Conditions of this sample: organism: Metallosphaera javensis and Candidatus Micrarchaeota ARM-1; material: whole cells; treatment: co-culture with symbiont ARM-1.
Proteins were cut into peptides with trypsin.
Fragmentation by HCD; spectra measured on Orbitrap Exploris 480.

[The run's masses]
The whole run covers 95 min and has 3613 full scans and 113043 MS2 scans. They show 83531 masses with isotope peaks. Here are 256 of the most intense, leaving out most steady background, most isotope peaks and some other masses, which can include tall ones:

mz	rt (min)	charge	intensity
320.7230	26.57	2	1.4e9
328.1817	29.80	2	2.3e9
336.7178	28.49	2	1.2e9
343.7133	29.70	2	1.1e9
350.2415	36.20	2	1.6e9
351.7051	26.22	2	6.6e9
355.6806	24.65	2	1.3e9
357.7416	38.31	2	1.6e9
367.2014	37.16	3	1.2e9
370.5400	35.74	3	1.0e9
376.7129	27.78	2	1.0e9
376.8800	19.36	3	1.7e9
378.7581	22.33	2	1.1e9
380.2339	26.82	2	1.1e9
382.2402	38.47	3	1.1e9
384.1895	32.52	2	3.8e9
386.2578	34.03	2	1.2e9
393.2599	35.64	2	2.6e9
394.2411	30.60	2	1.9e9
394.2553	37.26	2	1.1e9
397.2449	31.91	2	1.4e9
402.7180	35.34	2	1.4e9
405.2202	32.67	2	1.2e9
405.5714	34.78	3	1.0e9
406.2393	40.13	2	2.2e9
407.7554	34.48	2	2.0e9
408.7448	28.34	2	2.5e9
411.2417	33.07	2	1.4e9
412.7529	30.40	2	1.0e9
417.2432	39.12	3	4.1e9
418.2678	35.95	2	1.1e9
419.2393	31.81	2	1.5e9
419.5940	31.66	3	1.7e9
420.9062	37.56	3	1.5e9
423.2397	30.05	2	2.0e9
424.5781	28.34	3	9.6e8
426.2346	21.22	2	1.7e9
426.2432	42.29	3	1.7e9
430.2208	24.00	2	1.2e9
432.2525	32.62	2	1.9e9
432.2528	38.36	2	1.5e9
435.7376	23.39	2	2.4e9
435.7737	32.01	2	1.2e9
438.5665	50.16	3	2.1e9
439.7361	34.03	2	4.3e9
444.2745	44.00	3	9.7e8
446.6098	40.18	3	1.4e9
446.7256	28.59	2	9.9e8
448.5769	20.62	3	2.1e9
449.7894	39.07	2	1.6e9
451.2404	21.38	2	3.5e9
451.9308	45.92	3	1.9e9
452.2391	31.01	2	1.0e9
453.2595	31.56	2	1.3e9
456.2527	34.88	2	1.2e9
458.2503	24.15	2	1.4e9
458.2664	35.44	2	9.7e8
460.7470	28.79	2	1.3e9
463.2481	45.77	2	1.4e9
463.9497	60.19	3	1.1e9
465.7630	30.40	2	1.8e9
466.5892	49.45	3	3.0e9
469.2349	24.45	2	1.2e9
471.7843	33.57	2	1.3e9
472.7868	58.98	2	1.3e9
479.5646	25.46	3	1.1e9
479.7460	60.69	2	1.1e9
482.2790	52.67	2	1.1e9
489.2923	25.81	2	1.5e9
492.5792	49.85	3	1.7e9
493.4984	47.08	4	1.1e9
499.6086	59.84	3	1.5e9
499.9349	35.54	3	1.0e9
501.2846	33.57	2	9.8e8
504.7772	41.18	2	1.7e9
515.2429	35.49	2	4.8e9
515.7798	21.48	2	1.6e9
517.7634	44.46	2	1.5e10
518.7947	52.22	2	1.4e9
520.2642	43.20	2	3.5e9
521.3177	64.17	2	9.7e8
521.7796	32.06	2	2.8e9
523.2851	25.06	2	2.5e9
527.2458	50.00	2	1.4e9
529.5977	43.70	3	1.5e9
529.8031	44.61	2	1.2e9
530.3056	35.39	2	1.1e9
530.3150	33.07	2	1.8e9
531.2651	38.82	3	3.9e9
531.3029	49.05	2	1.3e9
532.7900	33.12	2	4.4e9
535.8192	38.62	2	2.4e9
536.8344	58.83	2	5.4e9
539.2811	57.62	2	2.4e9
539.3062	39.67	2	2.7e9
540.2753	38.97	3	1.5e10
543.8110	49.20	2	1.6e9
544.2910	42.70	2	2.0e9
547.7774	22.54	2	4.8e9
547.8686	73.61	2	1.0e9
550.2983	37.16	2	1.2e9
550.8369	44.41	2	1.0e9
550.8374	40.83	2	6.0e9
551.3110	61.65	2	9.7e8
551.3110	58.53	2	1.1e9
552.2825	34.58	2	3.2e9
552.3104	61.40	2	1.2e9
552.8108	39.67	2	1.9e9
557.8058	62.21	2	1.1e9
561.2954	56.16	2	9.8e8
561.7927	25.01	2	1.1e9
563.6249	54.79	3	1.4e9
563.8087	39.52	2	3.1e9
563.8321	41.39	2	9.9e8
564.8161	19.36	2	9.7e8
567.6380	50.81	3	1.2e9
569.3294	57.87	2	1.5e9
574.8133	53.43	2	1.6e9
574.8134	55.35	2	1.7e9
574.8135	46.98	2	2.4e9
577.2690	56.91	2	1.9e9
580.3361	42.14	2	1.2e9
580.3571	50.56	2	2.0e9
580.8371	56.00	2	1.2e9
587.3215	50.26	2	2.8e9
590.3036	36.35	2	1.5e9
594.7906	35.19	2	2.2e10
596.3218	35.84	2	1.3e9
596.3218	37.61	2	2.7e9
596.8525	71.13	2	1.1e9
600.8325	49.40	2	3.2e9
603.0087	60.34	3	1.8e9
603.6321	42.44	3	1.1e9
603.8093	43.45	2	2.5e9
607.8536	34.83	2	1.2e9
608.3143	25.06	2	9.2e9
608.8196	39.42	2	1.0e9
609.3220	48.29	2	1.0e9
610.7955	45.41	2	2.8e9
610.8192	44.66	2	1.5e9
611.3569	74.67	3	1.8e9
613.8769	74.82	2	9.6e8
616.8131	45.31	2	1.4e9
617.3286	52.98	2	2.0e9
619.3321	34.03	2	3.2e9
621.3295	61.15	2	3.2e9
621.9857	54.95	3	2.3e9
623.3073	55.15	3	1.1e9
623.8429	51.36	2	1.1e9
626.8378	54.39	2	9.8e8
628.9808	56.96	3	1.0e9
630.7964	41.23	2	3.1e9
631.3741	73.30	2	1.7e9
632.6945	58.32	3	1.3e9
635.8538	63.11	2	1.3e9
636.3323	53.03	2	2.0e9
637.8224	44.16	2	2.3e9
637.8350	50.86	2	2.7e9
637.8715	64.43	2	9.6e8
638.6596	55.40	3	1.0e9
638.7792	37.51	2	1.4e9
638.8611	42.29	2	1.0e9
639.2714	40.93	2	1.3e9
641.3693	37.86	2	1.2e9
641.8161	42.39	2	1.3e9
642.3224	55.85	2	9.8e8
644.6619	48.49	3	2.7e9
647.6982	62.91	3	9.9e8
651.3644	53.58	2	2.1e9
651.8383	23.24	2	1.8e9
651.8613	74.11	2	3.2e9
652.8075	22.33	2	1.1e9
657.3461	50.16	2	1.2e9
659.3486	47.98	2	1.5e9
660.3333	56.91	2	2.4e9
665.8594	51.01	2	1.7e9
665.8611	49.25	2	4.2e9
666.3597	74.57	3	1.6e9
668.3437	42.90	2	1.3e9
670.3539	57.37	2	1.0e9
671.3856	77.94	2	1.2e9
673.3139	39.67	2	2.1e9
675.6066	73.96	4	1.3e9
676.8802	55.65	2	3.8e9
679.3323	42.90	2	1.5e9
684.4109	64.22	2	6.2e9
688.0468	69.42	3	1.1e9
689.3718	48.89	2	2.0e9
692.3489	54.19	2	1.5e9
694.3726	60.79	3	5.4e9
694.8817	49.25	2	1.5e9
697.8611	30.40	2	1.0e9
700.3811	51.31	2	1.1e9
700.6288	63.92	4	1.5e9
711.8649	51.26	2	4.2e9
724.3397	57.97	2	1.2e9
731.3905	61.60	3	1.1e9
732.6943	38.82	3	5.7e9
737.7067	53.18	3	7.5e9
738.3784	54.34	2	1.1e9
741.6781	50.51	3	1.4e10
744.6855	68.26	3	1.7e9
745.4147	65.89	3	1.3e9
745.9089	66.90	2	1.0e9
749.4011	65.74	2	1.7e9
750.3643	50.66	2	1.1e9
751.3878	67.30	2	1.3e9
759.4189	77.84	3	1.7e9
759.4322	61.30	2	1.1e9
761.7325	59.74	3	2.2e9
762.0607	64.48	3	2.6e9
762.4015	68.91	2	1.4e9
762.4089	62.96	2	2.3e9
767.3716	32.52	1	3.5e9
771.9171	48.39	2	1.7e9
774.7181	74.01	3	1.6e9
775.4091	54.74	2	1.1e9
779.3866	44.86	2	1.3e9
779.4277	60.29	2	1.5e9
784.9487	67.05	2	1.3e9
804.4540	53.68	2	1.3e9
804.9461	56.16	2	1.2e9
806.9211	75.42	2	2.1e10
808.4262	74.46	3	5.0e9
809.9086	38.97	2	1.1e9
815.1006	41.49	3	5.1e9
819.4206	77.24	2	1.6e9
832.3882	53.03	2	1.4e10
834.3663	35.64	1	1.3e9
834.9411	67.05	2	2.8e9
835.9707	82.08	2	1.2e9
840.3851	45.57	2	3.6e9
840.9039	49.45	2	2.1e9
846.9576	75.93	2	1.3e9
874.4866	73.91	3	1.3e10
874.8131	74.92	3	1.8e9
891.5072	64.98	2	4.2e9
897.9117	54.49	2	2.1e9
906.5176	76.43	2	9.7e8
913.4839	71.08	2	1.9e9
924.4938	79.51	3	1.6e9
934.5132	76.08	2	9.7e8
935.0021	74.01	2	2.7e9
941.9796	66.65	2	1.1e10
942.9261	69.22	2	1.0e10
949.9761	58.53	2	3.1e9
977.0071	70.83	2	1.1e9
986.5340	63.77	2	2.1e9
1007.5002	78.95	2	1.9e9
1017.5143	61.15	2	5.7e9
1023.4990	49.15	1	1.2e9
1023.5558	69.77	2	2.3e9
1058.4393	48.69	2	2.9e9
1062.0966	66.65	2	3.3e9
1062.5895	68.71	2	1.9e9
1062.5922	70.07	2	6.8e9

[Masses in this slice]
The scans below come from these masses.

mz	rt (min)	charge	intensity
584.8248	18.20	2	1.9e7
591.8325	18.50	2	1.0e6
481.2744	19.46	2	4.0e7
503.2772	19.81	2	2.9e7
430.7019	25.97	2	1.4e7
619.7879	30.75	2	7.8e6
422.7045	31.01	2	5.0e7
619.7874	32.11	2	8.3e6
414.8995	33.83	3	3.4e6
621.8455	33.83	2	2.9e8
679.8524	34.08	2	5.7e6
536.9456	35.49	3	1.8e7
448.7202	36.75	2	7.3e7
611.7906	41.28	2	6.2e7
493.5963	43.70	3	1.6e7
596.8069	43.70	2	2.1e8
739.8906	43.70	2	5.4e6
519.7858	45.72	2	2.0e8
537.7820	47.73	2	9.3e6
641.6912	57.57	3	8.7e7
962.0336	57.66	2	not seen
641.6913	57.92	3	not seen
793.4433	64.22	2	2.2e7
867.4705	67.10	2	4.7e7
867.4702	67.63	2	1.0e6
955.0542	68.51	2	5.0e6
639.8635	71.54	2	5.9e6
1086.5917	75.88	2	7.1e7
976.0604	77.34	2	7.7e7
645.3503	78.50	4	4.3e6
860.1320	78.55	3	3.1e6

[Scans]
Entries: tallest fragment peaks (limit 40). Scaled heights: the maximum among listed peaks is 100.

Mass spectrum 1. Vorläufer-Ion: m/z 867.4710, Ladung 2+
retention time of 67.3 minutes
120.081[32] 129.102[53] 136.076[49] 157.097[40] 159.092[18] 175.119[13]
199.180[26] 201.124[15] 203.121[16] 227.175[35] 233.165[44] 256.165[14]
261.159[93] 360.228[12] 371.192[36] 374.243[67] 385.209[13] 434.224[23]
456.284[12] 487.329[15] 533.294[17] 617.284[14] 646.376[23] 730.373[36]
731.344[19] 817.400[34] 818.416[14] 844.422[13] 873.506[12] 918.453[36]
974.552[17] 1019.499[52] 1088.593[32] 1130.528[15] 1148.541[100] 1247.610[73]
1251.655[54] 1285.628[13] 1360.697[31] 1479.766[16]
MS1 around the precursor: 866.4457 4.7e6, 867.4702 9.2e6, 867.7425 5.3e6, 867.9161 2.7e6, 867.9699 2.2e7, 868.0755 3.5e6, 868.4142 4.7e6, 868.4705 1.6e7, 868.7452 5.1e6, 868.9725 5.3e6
Labelled peaks: no ion series assigned
Top hit: unassigned

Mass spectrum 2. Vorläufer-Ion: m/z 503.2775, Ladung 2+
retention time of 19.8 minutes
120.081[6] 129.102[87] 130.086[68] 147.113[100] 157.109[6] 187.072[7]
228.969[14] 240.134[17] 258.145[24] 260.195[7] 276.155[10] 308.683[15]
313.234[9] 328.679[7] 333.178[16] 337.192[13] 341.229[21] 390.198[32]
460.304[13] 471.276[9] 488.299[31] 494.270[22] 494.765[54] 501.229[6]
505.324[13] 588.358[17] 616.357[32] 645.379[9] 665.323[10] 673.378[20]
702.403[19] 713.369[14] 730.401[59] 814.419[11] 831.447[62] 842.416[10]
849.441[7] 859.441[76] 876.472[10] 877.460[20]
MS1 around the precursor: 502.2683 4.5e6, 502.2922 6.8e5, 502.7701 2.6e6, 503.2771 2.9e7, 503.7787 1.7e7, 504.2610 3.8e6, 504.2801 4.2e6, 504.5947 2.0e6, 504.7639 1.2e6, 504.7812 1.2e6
Labelled peaks:
120.081  imm F
129.102  y1-H2O
130.086  y1-NH3
147.113  y1
187.072  int. GE
258.145  y2-H2O
276.155  y2
308.683  b5++
313.234  a3
328.679  b6-NH3++
333.178  y3
337.192  b6++
341.229  b3
390.198  y4
460.304  a4
471.276  b4-NH3
488.299  b4
494.270  p-H2O++
494.765  p-NH3++
501.229  y5-NH3
588.358  a5
616.357  b5
645.379  a6
665.323  y6
673.378  b6
702.403  a7
713.369  b7-NH3
730.401  b7
831.447  a8
842.416  b8-NH3
849.441  y8
859.441  b8
Top hit: RALFQGGEK
Probability: 99%

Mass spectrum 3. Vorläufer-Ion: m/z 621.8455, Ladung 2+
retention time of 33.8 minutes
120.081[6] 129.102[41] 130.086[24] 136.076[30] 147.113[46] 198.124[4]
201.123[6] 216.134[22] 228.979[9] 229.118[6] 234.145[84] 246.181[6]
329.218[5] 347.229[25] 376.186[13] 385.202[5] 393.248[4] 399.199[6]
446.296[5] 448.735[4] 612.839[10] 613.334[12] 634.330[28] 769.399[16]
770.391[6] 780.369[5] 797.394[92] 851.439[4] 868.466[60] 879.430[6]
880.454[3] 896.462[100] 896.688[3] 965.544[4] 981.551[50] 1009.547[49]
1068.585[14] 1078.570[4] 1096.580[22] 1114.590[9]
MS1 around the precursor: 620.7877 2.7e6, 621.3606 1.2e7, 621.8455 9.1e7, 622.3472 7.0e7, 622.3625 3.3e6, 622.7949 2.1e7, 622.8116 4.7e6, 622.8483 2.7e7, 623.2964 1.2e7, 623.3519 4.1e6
Labelled peaks:
129.102  y1-H2O
130.086  y1-NH3
136.076  imm Y
147.113  y1
201.123  int. LS
216.134  y2-H2O
234.145  y2
329.218  y3-H2O
347.229  y3
399.199  b7++
446.296  y4
448.735  b8++
612.839  p-H2O++
613.334  p-NH3++
634.330  b6
769.399  a7
780.369  b7-NH3
797.394  b7
868.466  a8
879.430  b8-NH3
896.462  b8
981.551  a9
1009.547  b9
1068.585  a10
1078.570  b10-H2O
1096.580  b10
Top hit: RLSYGGYVLSK
Probability: 99%

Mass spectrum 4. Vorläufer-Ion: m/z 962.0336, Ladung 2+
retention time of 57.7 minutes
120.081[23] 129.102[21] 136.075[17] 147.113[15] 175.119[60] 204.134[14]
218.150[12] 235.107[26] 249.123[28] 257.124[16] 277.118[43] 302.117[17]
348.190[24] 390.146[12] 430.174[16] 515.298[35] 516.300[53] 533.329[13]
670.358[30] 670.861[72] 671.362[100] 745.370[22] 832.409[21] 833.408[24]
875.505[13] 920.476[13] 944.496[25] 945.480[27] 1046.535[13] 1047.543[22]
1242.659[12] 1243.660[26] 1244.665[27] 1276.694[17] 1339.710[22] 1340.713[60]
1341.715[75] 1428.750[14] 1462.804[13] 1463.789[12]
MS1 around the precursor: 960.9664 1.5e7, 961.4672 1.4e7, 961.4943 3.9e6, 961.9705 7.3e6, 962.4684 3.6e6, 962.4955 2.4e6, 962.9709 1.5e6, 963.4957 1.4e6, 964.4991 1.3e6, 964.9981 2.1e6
Labelled peaks:
120.081  imm F
129.102  y1-H2O
136.075  imm Y
147.113  y1
204.134  y2
235.107  b2
348.190  b3
875.505  y8
920.476  b9
1276.694  y12
1462.804  y14
Top hit: YALLSVSADKPITFNVGK
Probability: 90%
Likely interfering peptide: EFMSSPPVTLSPEDSVAK, charge 2, m/z 960.97; its peaks: y2 218.150, b2 277.118, y7 745.370, y8 832.409, y10 1046.535, y12 1242.659, y13 1339.710

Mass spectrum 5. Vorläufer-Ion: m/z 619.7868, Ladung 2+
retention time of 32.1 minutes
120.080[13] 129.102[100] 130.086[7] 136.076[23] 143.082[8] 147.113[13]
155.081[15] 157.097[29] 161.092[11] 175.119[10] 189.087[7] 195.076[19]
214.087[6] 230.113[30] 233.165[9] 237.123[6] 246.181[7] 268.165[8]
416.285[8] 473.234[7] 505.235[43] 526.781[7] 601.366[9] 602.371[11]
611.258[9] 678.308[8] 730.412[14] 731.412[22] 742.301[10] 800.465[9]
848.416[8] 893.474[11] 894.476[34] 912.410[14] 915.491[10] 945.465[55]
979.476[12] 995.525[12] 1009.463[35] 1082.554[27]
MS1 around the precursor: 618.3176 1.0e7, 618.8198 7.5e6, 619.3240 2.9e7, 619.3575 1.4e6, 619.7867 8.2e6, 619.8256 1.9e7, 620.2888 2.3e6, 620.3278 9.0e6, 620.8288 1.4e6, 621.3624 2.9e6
Labelled peaks:
175.119  y1
230.113  b2
268.165  int. PGL
473.234  y9-CH4SO++
505.235  y9++
611.258  y5
678.308  y6-CH4SO
742.301  y6
848.416  y8-CH4SO
912.410  y8
945.465  y9-CH4SO
1009.463  y9
Top hit: TQPGLMM[+15.9949]SMAR
Probability: 55%
Not ruled out: TQPGLMMSM[+15.9949]AR [40%]; TQPGLM[+15.9949]MSMAR [5%]

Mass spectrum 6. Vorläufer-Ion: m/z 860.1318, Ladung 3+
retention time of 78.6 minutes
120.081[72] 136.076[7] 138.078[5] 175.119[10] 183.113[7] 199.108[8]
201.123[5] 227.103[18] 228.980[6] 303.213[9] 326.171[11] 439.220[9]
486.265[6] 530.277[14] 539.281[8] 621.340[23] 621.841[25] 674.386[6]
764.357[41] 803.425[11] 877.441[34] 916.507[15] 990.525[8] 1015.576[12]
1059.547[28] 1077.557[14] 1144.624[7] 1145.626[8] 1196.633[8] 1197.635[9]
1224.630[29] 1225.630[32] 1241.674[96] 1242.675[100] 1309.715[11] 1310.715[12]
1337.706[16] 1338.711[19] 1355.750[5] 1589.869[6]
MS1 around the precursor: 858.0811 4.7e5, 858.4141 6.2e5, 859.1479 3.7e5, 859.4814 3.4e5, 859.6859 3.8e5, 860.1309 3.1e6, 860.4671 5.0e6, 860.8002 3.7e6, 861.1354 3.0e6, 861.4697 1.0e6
Labelled peaks:
120.081  imm F
136.076  imm Y
175.119  y1
183.113  int. TV-H2O
199.108  int. PE-CO
201.123  int. TV
227.103  int. PE
303.213  y2
326.171  int. PEV
439.220  b7++
486.265  b4
530.277  b9-H2O++
539.281  b9++
621.340  y10++
621.841  y10++ isotope
674.386  y5
764.357  b6
803.425  y6
877.441  b7
916.507  y7
990.525  b8
1015.576  y8
1059.547  b9-H2O
1077.557  b9
1144.624  y9
1145.626  y9 isotope
1196.633  a10
1197.635  a10 isotope
1224.630  b10
1225.630  b10 isotope
1241.674  y10
1242.675  y10 isotope
1309.715  a11
1310.715  a11 isotope
1337.706  b11
1338.711  b11 isotope
Top hit: RETVYDIISFIPEVIEELEKR
Probability: 99%

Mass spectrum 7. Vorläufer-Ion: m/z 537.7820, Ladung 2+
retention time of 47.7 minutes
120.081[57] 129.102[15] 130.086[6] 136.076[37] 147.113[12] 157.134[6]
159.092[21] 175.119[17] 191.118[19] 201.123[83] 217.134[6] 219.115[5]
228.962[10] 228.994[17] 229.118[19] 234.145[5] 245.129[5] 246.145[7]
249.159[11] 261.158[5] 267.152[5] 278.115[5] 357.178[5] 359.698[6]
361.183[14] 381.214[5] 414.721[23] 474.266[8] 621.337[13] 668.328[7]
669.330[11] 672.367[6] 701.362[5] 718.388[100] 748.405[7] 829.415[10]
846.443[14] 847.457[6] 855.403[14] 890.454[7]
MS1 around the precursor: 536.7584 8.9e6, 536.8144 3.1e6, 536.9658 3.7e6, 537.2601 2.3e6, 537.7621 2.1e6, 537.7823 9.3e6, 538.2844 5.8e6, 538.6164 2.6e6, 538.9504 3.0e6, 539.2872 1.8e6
Labelled peaks: no ion series assigned
Top hit: unknown

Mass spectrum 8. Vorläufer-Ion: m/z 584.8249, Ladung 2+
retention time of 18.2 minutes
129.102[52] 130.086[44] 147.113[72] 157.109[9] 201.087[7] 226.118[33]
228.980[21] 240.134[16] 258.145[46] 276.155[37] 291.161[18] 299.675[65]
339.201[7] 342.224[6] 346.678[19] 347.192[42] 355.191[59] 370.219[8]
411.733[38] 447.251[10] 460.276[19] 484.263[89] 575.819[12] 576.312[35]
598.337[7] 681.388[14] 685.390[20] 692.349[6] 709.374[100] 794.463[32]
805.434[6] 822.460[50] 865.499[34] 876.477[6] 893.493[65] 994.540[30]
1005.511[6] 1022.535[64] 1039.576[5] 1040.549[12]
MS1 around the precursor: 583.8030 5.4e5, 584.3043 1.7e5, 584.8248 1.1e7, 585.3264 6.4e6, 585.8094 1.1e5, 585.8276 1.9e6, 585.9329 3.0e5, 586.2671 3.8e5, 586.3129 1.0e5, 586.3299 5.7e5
Labelled peaks:
129.102  y1-H2O
130.086  y1-NH3
147.113  y1
201.087  int. AE
226.118  int. PQ
258.145  y2-H2O
276.155  y2
291.161  b5++
339.201  int. PQL
342.224  a3
346.678  b6-NH3++
347.192  y3
355.191  b6++
370.219  b3
411.733  b7++
447.251  b8++
460.276  y4
484.263  b4
575.819  p-H2O++
576.312  p-NH3++
685.390  y6
692.349  b6-NH3
709.374  b6
794.463  a7
805.434  b7-NH3
822.460  b7
865.499  a8
893.493  b8
994.540  y9-H2O
1005.511  b9-NH3
1022.535  b9
Top hit: RNVNPQLAEK
Probability: 99%

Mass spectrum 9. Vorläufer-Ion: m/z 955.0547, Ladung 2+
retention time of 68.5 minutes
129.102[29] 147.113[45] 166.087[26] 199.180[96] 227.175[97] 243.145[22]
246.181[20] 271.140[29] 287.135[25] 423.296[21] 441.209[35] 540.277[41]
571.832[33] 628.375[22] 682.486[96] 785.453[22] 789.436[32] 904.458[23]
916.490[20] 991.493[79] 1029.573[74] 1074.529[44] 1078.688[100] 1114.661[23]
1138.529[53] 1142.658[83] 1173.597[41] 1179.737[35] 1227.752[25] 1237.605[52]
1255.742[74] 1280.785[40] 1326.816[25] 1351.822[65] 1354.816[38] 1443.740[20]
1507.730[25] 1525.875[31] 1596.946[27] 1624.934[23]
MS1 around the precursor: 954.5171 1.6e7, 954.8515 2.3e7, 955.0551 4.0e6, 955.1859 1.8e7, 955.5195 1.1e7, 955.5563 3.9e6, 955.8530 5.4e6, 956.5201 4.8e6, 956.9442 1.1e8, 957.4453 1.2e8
Labelled peaks:
129.102  y1-H2O
147.113  y1
287.135  b3
423.296  int. IPVI
441.209  b5-H2O
540.277  b6-H2O
682.486  y6
1078.688  y10
1179.737  y11
1280.785  y12
1351.822  y13
Top hit: ASQATVATTPEGIPVIILK
Probability: 90%

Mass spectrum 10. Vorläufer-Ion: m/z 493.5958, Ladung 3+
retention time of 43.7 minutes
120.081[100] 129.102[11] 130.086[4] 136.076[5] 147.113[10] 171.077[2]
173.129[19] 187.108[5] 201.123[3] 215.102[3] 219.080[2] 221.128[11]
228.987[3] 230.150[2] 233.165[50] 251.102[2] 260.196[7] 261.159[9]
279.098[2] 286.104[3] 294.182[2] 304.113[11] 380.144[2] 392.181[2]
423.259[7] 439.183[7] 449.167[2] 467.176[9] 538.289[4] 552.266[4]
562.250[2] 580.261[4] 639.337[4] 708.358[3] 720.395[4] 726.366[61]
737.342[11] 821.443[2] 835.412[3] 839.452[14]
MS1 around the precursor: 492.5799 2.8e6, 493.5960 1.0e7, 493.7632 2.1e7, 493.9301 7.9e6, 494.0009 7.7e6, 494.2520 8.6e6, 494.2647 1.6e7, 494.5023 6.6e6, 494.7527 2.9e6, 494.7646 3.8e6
Labelled peaks:
120.081  imm F
129.102  y1-H2O
130.086  y1-NH3
147.113  y1
173.129  a2
201.123  b2
294.182  y2
720.395  y6
Top hit: SIDVTKDPTEVFK
Probability: 90%

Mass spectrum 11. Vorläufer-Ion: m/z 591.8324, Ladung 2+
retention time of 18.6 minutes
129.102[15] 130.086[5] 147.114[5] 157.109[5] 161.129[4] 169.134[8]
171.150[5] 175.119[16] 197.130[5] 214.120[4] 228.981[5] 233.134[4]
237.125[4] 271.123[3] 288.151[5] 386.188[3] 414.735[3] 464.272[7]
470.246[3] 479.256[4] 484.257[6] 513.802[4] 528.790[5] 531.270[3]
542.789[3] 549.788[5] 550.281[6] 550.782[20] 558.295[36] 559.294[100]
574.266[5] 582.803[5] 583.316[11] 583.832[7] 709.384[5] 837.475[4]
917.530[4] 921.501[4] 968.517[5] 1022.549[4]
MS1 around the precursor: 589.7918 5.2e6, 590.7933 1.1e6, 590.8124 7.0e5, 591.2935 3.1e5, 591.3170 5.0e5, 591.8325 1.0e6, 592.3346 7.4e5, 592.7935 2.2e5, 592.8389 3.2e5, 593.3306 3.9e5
Labelled peaks:
129.102  y1-H2O
130.086  y1-NH3
147.114  y1
484.257  b4
583.316  p-NH3++
709.384  b6
Top hit: RNVNPQLAE[+14.0157]K
Probability: 40%
Not ruled out: other [60%]

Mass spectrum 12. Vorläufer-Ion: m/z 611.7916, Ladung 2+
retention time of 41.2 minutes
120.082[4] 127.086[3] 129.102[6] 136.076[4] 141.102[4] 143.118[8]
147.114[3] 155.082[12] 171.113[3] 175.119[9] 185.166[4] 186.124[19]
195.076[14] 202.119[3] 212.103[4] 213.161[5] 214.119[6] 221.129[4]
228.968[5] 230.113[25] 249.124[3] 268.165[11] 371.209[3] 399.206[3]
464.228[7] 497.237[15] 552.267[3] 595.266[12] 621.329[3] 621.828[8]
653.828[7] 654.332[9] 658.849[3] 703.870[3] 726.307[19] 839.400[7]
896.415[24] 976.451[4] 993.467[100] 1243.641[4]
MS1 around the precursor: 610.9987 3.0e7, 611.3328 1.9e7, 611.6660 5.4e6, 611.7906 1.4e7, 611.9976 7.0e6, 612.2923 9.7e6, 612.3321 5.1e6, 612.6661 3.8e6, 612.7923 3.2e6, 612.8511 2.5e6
Labelled peaks:
127.086  int. PG-CO
143.118  int. GL-CO
155.082  int. PG
171.113  int. GL
175.119  y1
202.119  a2
212.103  b2-H2O
230.113  b2
268.165  int. PGL
399.206  int. PGLM
464.228  y4
497.237  y9++
552.267  y10-H2O++
595.266  y5
726.307  y6
839.400  y7
896.415  y8
993.467  y9
Top hit: TQPGLMMSMAR
Probability: 99%

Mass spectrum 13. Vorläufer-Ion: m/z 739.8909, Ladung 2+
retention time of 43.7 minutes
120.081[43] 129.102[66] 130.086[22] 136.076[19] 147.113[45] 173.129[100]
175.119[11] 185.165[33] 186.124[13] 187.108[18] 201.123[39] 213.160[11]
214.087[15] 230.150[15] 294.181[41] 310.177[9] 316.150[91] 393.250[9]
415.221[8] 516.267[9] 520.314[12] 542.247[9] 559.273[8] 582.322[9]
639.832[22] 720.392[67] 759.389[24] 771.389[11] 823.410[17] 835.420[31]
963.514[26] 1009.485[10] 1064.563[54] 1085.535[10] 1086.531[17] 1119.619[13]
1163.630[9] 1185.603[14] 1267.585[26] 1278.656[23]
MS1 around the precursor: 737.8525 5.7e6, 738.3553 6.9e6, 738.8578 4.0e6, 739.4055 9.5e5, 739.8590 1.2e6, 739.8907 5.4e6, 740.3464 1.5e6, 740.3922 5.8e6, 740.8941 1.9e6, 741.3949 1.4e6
Same neutral mass as scan 10, at another charge and at about the same time. Recurring here: that scan's b2, y1, y2 and y6.
Labelled peaks:
120.081  imm F
129.102  y1-H2O
130.086  y1-NH3
147.113  y1
173.129  a2
201.123  b2
230.150  int. TK
294.181  y2
316.150  b3
393.250  y3
415.221  b4
516.267  b5
582.322  y10++
639.832  y11++
720.392  y6
759.389  b7
835.420  y7
963.514  y8
1064.563  y9
1086.531  b10
1163.630  y10
1185.603  b11
1278.656  y11
Top hit: SIDVTKDPTEVFK
Probability: 99%

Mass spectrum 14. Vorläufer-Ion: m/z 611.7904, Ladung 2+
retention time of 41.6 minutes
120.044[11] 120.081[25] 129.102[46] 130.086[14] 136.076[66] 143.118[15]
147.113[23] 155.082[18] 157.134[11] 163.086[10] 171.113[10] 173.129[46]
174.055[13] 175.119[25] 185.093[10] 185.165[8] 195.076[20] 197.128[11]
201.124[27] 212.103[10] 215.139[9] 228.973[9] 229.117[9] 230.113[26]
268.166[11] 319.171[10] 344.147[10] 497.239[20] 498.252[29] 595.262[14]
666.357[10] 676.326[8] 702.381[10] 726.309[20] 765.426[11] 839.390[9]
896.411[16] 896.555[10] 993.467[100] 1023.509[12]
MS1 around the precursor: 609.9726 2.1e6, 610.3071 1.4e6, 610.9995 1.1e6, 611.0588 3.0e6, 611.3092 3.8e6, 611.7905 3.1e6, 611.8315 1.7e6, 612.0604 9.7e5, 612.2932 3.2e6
Same precursor as scan 12 and at about the same time. Recurring here: that scan's b2, y1, y5, y6, y7, y8, y9 and y9++.
Labelled peaks:
175.119  y1
212.103  b2-H2O
230.113  b2
268.166  int. PGL
497.239  y9++
595.262  y5
726.309  y6
839.390  y7
896.411  y8
993.467  y9
Top hit: TQPGLMMSMAR
Probability: 99%

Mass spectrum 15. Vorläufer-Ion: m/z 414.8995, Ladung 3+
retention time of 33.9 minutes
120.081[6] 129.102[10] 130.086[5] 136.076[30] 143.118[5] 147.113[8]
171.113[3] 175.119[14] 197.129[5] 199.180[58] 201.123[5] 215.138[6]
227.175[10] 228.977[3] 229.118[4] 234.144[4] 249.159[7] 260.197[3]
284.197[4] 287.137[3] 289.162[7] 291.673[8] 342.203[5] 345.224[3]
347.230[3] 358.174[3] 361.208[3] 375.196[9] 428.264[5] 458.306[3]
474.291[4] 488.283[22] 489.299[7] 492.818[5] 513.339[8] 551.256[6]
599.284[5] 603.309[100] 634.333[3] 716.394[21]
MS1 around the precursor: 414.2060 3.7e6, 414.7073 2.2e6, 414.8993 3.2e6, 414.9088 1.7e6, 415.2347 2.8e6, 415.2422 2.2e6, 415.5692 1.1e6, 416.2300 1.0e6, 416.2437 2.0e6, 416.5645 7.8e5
Same neutral mass as scan 3, in a different charge state and at about the same time. Recurring here: that scan's b6, y1, y2 and y3.
Labelled peaks:
129.102  y1-H2O
130.086  y1-NH3
136.076  imm Y
147.113  y1
215.138  y4-NH3++
234.144  y2
289.162  b5++
347.230  y3
634.333  b6
Top hit: RLSYGGYVLSK
Probability: 98%

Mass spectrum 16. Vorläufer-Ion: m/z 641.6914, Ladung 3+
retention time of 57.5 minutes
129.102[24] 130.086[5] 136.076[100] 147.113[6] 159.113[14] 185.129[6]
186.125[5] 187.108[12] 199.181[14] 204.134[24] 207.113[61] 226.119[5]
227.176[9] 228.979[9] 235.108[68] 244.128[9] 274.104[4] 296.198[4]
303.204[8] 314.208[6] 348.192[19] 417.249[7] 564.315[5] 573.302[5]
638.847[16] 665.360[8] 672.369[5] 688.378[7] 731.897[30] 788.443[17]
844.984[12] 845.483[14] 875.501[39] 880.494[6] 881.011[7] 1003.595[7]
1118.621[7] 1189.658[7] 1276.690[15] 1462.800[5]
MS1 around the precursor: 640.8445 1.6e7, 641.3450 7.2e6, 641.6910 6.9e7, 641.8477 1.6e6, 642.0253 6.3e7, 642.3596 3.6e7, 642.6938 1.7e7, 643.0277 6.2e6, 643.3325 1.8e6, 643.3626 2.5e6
Same neutral mass as scan 4, at another charge and at about the same time. Recurring here: that scan's b2, b3, y1, y2, y8, y12 and y14.
Labelled peaks:
129.102  y1-H2O
130.086  y1-NH3
136.076  imm Y
147.113  y1
185.129  int. AL
186.125  y2-H2O
187.108  y2-NH3
199.181  int. LL-CO
204.134  y2
207.113  a2
227.176  int. LL
235.108  b2
244.128  int. DK
274.104  int. SAD
296.198  int. LLS-H2O
303.204  y3
314.208  int. LLS
348.192  b3
417.249  y4
564.315  y5
573.302  int. PITFN
638.847  y12++
665.360  y6
672.369  int. PITFNV
688.378  y13++
731.897  y14++
788.443  y15++
844.984  y16++
845.483  y16++ isotope
875.501  y8
880.494  y17++
1003.595  y9
1118.621  y10
1189.658  y11
1276.690  y12
1462.800  y14
Top hit: YALLSVSADKPITFNVGK
Probability: 99%

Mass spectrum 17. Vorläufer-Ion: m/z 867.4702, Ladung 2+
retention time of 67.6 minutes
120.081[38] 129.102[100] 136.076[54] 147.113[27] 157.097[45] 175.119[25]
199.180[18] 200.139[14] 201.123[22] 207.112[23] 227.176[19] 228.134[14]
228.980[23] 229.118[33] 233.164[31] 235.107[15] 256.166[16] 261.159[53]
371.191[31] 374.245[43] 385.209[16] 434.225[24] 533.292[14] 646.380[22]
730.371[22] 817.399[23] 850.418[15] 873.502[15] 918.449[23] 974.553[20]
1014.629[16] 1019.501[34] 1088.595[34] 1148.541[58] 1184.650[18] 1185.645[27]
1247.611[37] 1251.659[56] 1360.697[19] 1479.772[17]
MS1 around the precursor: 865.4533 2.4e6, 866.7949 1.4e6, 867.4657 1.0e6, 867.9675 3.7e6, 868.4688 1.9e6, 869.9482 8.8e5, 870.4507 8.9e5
Labelled peaks:
120.081  imm F
175.119  y1
233.164  a2
261.159  b2
374.245  b3
730.371  y6
817.399  y7
918.449  y8
1019.501  y9
1148.541  y10
1247.611  y11
1360.697  y12
Top hit: FLLLVETTSPSED[+14.0157]LR
Probability: 60%
Not ruled out: FLLLVETTSPSE[+14.0157]DLR [30%]

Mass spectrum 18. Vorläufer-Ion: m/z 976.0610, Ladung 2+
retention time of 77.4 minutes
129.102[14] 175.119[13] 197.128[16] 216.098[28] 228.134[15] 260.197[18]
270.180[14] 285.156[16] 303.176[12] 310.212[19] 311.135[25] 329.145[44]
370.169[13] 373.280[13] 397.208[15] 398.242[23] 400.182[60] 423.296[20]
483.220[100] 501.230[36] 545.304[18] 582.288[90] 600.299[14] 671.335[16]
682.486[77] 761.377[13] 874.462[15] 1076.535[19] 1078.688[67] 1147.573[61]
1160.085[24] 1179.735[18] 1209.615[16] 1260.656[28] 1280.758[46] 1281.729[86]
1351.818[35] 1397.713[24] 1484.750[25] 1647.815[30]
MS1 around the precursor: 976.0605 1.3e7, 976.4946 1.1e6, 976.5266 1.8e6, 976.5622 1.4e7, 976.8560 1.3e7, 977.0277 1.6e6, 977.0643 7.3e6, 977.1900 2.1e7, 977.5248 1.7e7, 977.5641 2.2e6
Compared with scan 9, the neutral mass is about 42.01 Da heavier. Recurring here: scan 9's y6, y10, y11 and y13. Moved by the same mass: that scan's b3 to 329.145.
Labelled peaks:
129.102  y1-H2O
197.128  int. PV
216.098  int. SQ
260.197  y2
310.212  int. IPV
311.135  b3-H2O
329.145  b3
373.280  y3
397.208  int. PEGI
400.182  b4
423.296  int. IPVI
483.220  b5-H2O
501.230  b5
582.288  b6-H2O
600.299  b6
671.335  b7
682.486  y6
1078.688  y10
1179.735  y11
1351.818  y13
Top hit: [+42.0106]-ASQATVATTPEGIPVIILK
Probability: 99%

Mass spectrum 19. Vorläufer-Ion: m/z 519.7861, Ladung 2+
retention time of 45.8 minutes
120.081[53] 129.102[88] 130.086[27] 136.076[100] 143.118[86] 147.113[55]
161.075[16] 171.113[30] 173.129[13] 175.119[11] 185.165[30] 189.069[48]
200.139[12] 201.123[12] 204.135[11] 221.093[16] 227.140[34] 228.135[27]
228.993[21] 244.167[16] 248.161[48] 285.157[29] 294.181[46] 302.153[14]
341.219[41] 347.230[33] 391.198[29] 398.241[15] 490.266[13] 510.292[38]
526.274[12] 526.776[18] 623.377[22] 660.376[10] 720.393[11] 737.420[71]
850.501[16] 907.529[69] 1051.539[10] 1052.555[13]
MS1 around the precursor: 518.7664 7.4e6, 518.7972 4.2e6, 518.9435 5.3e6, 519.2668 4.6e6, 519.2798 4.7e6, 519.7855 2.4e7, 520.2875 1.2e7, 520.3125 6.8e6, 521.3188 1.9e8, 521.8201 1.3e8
Labelled peaks:
129.102  y1-H2O
130.086  y1-NH3
136.076  imm Y
143.118  int. GI-CO
147.113  y1
161.075  a2
171.113  int. GI
173.129  int. VT-CO
189.069  b2
200.139  int. IN-CO
201.123  int. VT
228.135  int. IN
248.161  y2
285.157  int. GIN
302.153  b3
341.219  int. INL
347.230  y3
391.198  int. NLY
398.241  int. GINL
490.266  int. NLYV
510.292  y4
623.377  y5
720.393  y6-NH3
737.420  y6
850.501  y7
907.529  y8
Top hit: MGINLYVTK
Probability: 99%

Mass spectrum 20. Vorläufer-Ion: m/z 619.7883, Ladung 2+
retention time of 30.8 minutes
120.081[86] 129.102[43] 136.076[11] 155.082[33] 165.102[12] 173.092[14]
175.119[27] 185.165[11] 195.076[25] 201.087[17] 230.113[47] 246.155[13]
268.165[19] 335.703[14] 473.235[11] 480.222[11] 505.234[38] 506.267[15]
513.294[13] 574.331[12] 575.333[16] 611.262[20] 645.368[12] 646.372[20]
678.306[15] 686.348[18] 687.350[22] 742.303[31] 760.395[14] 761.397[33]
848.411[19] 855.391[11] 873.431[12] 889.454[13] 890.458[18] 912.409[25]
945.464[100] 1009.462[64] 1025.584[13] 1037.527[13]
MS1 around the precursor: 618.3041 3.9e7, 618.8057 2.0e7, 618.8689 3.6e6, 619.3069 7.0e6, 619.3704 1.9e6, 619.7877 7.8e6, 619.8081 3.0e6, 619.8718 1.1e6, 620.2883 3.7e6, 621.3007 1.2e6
Against scan 12, the neutral mass is about 15.99 Da heavier. The peaks in common include scan 12's b2 and y1. Moved by the same mass: scan 12's y4 to 480.222, y5 to 611.262, y6 to 742.303, y7 to 855.391, y8 to 912.409.
Labelled peaks:
175.119  y1
230.113  b2
246.155  y2
268.165  int. PGL
473.235  y9-CH4SO++
480.222  y4
505.234  y9++
611.262  y5
678.306  y6-CH4SO
742.303  y6
848.411  y8-CH4SO
855.391  y7
912.409  y8
945.464  y9-CH4SO
1009.462  y9
Top hit: TQPGLMMSM[+15.9949]AR
Probability: 95%

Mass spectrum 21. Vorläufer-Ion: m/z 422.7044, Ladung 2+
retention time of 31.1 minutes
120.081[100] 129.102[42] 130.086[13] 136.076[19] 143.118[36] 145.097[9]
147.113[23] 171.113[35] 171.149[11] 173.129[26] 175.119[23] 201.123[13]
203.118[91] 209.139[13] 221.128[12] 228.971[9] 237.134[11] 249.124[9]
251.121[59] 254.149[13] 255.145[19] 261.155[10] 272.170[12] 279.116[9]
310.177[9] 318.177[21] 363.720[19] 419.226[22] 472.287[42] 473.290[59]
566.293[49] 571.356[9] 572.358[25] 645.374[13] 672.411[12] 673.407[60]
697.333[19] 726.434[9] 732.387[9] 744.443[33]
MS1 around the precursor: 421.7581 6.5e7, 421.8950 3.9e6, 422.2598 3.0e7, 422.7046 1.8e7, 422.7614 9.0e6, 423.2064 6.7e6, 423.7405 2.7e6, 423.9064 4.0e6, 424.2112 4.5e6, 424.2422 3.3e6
Labelled peaks:
120.081  imm F
129.102  y1-H2O
130.086  y1-NH3
147.113  y1
251.121  a2
261.155  y2
279.116  b2
318.177  y3
419.226  y4
566.293  y5
697.333  y6
Top hit: FMFTGNK
Probability: 99%

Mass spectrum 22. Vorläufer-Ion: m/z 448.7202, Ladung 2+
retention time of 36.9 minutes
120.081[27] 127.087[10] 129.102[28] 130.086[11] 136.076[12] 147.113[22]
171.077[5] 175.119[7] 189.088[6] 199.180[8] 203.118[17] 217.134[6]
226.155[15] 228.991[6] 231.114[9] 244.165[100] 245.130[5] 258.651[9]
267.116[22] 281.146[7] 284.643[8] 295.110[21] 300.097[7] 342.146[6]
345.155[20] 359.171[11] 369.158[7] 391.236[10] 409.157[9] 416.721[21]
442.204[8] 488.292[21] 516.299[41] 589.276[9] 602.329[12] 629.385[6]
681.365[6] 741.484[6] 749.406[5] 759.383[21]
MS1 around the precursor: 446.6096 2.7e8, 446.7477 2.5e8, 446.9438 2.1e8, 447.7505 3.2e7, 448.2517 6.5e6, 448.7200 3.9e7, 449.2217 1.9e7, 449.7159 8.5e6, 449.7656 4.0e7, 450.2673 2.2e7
Labelled peaks:
120.081  imm F
129.102  y1-H2O
130.086  y1-NH3
147.113  y1
217.134  int. PF-CO
226.155  y2-H2O
231.114  b2-CH4SO
244.165  y2
245.130  int. PF
267.116  a2
295.110  b2
345.155  b3-CH4SO
359.171  int. FNP
391.236  y3
409.157  b3
416.721  p-CH4SO++
488.292  y4
589.276  b5-CH4SO
602.329  y5
749.406  y6
Top hit: M[+15.9949]FNPFPK
Probability: 99%

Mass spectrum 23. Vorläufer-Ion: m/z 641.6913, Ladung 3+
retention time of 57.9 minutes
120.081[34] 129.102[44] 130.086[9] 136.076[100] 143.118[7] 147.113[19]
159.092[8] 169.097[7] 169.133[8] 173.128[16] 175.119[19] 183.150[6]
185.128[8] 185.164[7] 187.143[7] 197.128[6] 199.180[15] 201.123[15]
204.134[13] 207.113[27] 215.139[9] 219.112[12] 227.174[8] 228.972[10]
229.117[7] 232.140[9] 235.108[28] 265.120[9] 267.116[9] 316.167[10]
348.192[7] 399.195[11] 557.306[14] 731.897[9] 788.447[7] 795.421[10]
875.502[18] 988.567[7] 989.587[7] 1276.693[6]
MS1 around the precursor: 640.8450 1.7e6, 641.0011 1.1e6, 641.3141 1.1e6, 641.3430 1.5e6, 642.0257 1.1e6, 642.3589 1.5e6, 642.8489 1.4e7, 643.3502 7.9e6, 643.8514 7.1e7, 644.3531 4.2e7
The same precursor as scan 16 and at about the same time. The peaks in common include scan 16's b2, b3, y1, y2, y8, y12, y14++ and y15++.
Labelled peaks:
120.081  imm F
129.102  y1-H2O
130.086  y1-NH3
136.076  imm Y
147.113  y1
173.128  int. LS-CO
185.128  int. AL
187.143  int. IT-CO
197.128  int. IT-H2O
199.180  int. LL-CO
201.123  int. LS
204.134  y2
207.113  a2
215.139  int. IT
227.174  int. LL
235.108  b2
348.192  b3
731.897  y14++
788.447  y15++
875.502  y8
1276.693  y12
Top hit: YALLSVSADKPITFNVGK
Probability: 90%

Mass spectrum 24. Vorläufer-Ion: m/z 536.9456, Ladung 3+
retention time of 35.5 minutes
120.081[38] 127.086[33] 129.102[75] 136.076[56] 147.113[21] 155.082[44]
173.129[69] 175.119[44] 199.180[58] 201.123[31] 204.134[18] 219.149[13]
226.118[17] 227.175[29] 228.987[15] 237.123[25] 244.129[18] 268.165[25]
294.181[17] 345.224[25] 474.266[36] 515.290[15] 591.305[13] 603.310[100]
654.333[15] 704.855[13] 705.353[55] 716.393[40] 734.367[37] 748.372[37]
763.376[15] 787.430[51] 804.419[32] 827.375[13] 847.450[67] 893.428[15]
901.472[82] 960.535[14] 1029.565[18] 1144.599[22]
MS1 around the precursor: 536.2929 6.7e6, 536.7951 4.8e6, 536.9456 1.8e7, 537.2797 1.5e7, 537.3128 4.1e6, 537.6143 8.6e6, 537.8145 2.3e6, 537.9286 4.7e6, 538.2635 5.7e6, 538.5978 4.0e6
Labelled peaks:
136.076  imm Y
173.129  a2
175.119  y1
201.123  b2
244.129  int. DK
345.224  y3
474.266  y4
515.290  y9++
603.310  y5
654.333  y11++
704.855  y12++
716.393  y6
748.372  y13++
787.430  y7
893.428  b8
901.472  y8
1029.565  y9
1144.599  y10
Top hit: ISTYDKNAIEEAVR
Probability: 99%

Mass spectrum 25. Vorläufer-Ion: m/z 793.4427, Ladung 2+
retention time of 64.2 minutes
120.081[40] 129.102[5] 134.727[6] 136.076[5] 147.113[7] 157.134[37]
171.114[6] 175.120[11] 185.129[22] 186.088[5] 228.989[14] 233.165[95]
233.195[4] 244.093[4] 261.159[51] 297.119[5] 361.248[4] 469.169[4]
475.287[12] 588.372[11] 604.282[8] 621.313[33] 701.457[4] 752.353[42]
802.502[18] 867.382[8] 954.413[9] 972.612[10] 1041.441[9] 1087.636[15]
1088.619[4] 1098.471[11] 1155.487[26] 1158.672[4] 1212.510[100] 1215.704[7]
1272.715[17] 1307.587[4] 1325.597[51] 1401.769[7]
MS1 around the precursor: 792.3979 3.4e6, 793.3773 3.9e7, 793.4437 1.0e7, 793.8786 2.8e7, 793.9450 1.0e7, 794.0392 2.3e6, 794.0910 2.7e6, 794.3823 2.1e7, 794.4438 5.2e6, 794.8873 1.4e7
Labelled peaks:
129.102  y1-H2O
147.113  y1
157.134  a2
185.129  b2
186.088  int. GGA
244.093  int. EGG
361.248  y3
475.287  y4
588.372  y5
701.457  y6
802.502  y7
972.612  y9
1087.636  y10
1158.672  y11
1215.704  y12
1272.715  y13
1401.769  y14
Top hit: ALEGGADGLTLINTLK
Probability: 99%

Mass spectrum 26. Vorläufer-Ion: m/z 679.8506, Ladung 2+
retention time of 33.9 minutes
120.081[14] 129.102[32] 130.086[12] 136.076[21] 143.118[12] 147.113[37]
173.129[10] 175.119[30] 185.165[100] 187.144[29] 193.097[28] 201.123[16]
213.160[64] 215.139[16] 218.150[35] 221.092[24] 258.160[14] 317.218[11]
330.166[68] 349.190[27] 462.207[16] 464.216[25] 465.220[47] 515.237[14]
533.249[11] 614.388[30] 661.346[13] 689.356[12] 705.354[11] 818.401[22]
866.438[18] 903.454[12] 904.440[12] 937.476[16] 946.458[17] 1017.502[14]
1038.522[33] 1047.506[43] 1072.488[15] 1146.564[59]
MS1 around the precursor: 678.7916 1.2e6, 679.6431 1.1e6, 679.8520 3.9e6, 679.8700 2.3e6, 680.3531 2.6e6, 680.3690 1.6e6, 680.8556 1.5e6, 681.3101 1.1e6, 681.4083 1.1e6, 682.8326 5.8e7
Labelled peaks:
120.081  imm F
136.076  imm Y
175.119  y1
193.097  a2
221.092  b2
866.438  y7
937.476  y8
1038.522  y9
Top hit: GYVTASDFVKDR via the M+1 peak
Probability: 65%
Not ruled out: other [35%]

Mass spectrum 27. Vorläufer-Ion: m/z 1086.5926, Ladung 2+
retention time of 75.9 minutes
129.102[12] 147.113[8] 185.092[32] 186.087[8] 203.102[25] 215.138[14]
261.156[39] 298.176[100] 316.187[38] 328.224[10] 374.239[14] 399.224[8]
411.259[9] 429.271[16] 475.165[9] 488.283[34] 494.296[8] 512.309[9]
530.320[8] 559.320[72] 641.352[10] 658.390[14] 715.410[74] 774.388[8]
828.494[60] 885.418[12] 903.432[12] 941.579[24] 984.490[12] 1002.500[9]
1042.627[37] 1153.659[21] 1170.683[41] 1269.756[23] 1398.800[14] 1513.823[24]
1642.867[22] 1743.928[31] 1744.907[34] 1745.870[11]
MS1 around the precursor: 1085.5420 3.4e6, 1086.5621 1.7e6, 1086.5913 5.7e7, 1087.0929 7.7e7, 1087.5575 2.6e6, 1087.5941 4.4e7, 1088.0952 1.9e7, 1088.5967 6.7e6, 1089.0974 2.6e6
Labelled peaks:
129.102  y1-H2O
147.113  y1
185.092  b2-H2O
186.087  int. AN
203.102  b2
215.138  int. TL
261.156  y2
298.176  b3-H2O
316.187  b3
328.224  int. TLL
374.239  y3
411.259  b4-H2O
429.271  b4
475.165  int. TEDE
488.283  y4
512.309  b5-H2O
530.320  b5
559.320  y5
641.352  b6-H2O
658.390  y6
715.410  y7
774.388  b7
828.494  y8
885.418  b8-H2O
903.432  b8
941.579  y9
984.490  b9-H2O
1002.500  b9
1042.627  y10
1153.659  y11-NH3
1170.683  y11
1269.756  y12
1398.800  y13
1513.823  y14
1642.867  y15
1743.928  y16
Top hit: TTLLTEDEVQTILGVANINK
Probability: 99%

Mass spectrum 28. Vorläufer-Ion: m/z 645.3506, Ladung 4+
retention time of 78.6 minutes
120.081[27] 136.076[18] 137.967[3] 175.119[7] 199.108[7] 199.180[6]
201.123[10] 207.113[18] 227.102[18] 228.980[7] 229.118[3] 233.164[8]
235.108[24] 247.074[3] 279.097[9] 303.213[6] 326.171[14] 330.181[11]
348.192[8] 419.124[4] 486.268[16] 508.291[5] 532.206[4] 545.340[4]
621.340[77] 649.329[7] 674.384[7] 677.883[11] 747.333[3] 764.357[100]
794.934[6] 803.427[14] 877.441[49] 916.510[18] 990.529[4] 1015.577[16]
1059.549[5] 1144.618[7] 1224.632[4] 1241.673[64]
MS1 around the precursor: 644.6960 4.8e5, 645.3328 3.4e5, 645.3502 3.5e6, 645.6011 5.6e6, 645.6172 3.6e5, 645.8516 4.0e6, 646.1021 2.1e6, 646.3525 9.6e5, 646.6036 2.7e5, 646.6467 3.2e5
The same neutral mass as scan 6, in a different charge state and at about the same time. Shared peaks include that scan's y2, y5, y6, y7, y8, y9, y10 and y10++.
Labelled peaks:
120.081  imm F
136.076  imm Y
175.119  y1
199.108  int. PE-CO
201.123  int. TV
207.113  int. SF-CO
227.102  int. PE
229.118  int. DI
235.108  int. SF
279.097  int. YD
303.213  y2
326.171  int. PEV
330.181  int. ISF-H2O
348.192  int. ISF
486.268  b4
508.291  y8++
545.340  y4
621.340  y10++
649.329  b5
674.384  y5
677.883  y11++
747.333  b6-NH3
764.357  b6
794.934  y13++
803.427  y6
877.441  b7
916.510  y7
990.529  b8
1015.577  y8
1059.549  b9-H2O
1144.618  y9
1224.632  b10
1241.673  y10
Top hit: RETVYDIISFIPEVIEELEKR
Probability: 99%

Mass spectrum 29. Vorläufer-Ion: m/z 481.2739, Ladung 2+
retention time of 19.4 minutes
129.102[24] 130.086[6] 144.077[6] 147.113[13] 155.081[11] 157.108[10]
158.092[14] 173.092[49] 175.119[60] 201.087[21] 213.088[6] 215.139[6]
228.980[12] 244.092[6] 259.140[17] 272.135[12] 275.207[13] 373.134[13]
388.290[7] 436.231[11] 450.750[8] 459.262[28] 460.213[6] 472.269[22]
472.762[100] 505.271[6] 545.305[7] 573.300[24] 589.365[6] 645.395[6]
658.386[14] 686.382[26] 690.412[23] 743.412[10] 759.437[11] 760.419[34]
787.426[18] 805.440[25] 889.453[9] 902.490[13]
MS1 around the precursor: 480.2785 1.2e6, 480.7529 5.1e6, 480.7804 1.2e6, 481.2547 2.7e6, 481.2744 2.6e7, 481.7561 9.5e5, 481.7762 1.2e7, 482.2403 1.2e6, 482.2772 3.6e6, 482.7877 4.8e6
Labelled peaks:
157.108  y1-H2O
158.092  y1-NH3
175.119  y1
215.139  int. IT
259.140  y2-NH3
272.135  b2
460.213  b4
472.269  p-H2O++
472.762  p-NH3++
545.305  a5
573.300  b5
589.365  y5
658.386  a6
686.382  b6
690.412  y6
759.437  a7
787.426  b7
805.440  y7
Top hit: RDTSIITR
Probability: 99%

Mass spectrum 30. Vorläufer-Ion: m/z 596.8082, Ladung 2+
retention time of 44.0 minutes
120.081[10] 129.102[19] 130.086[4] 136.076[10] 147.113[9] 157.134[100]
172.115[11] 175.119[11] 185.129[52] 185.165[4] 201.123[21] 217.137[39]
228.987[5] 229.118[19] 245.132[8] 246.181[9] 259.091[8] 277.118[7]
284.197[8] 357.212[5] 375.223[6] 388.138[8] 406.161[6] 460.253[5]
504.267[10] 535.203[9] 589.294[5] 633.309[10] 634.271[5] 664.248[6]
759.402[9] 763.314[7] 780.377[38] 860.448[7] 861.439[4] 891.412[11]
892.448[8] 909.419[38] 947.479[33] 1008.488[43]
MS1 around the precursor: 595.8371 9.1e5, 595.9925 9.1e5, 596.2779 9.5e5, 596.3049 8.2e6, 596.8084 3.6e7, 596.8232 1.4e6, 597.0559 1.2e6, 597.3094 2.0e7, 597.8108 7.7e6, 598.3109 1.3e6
Labelled peaks:
120.081  imm F
129.102  y1-H2O
130.086  y1-NH3
147.113  y1
157.134  a2
185.129  b2
201.123  int. VE-CO
229.118  int. VE
246.181  y2
259.091  int. EE
277.118  int. EF
284.197  b3
357.212  y3-H2O
375.223  y3
388.138  int. EEE
406.161  int. EFE
504.267  y4
535.203  int. EFEE
633.309  y5
780.377  y6
891.412  y7-H2O
909.419  y7
1008.488  y8
Top hit: AIVEFEEEVK
Probability: 99%

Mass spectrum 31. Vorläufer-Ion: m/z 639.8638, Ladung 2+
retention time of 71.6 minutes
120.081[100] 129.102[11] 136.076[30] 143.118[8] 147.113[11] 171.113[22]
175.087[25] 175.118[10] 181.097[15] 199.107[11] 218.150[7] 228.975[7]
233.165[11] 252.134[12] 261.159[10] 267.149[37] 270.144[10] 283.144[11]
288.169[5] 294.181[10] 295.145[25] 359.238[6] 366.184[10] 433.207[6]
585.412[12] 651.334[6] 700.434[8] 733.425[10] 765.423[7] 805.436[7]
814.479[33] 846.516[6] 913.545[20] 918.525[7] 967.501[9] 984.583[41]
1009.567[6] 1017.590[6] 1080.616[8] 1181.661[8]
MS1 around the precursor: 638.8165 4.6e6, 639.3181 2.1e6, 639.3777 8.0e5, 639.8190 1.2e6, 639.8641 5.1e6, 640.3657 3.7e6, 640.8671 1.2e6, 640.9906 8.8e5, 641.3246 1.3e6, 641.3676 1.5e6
Labelled peaks:
120.081  imm F
143.118  int. AV-CO
171.113  int. AV
175.118  y1
267.149  a2
295.145  b2
366.184  b3
700.434  y6
814.479  y7
913.545  y8
984.583  y9
Top hit: FFAVND[+14.0157]LIAVR
Probability: 35%
Not ruled out: FFAVNDLIAVR[+14.0157] [30%]; other [35%]

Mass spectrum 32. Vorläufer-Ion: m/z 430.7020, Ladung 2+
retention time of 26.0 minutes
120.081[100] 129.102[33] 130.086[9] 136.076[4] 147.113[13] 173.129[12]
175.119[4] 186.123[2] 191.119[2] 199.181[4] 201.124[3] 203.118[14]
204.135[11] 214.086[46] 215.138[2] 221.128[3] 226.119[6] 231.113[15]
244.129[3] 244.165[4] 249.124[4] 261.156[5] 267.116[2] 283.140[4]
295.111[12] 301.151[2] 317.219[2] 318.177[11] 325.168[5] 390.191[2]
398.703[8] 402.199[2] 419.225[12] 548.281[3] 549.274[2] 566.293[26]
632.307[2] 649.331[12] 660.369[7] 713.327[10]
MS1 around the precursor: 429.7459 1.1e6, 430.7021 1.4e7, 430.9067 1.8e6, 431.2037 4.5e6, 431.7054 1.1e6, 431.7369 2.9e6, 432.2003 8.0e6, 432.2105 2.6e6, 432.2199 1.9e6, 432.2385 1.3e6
Against scan 21, the neutral mass is about 16.00 Da heavier. Shared peaks include scan 21's y1, y2, y3, y4 and y5. Shifted by that mass: scan 21's b2 to 295.111, y6 to 713.327.
Labelled peaks:
120.081  imm F
129.102  y1-H2O
130.086  y1-NH3
147.113  y1
221.128  int. FT-CO
231.113  b2-CH4SO
244.129  y2-NH3
249.124  int. FT
261.156  y2
267.116  a2
295.111  b2
301.151  y3-NH3
318.177  y3
398.703  p-CH4SO++
402.199  y4-NH3
419.225  y4
548.281  y5-H2O
566.293  y5
649.331  y6-CH4SO
713.327  y6
Top hit: FM[+15.9949]FTGNK
Probability: 99%

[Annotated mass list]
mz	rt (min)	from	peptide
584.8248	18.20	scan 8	RNVNPQLAEK
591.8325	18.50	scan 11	RNVNPQLAE[+14.0157]K (only a guess)
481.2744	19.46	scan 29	RDTSIITR
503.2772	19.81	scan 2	RALFQGGEK
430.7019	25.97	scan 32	FM[+15.9949]FTGNK
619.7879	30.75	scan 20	TQPGLMMSM[+15.9949]AR
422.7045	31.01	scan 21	FMFTGNK
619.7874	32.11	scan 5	TQPGLMM[+15.9949]SMAR (site uncertain)
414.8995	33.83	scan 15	RLSYGGYVLSK
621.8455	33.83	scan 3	RLSYGGYVLSK
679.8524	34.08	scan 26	GYVTASDFVKDR via the M+1 peak (uncertain)
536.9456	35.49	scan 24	ISTYDKNAIEEAVR
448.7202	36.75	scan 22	M[+15.9949]FNPFPK
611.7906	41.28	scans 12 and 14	TQPGLMMSMAR
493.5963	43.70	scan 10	SIDVTKDPTEVFK
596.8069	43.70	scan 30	AIVEFEEEVK
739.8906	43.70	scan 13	SIDVTKDPTEVFK
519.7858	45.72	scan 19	MGINLYVTK
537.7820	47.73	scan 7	unassigned
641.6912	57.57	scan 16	YALLSVSADKPITFNVGK
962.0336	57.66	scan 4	YALLSVSADKPITFNVGK
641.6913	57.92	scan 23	YALLSVSADKPITFNVGK
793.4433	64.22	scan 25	ALEGGADGLTLINTLK
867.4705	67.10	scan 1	unassigned
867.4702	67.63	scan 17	FLLLVETTSPSED[+14.0157]LR (site uncertain)
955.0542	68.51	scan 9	ASQATVATTPEGIPVIILK
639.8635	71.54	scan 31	FFAVND[+14.0157]LIAVR (only a guess)
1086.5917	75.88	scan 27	TTLLTEDEVQTILGVANINK
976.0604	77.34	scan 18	[+42.0106]-ASQATVATTPEGIPVIILK
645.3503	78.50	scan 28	RETVYDIISFIPEVIEELEKR
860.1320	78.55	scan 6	RETVYDIISFIPEVIEELEKR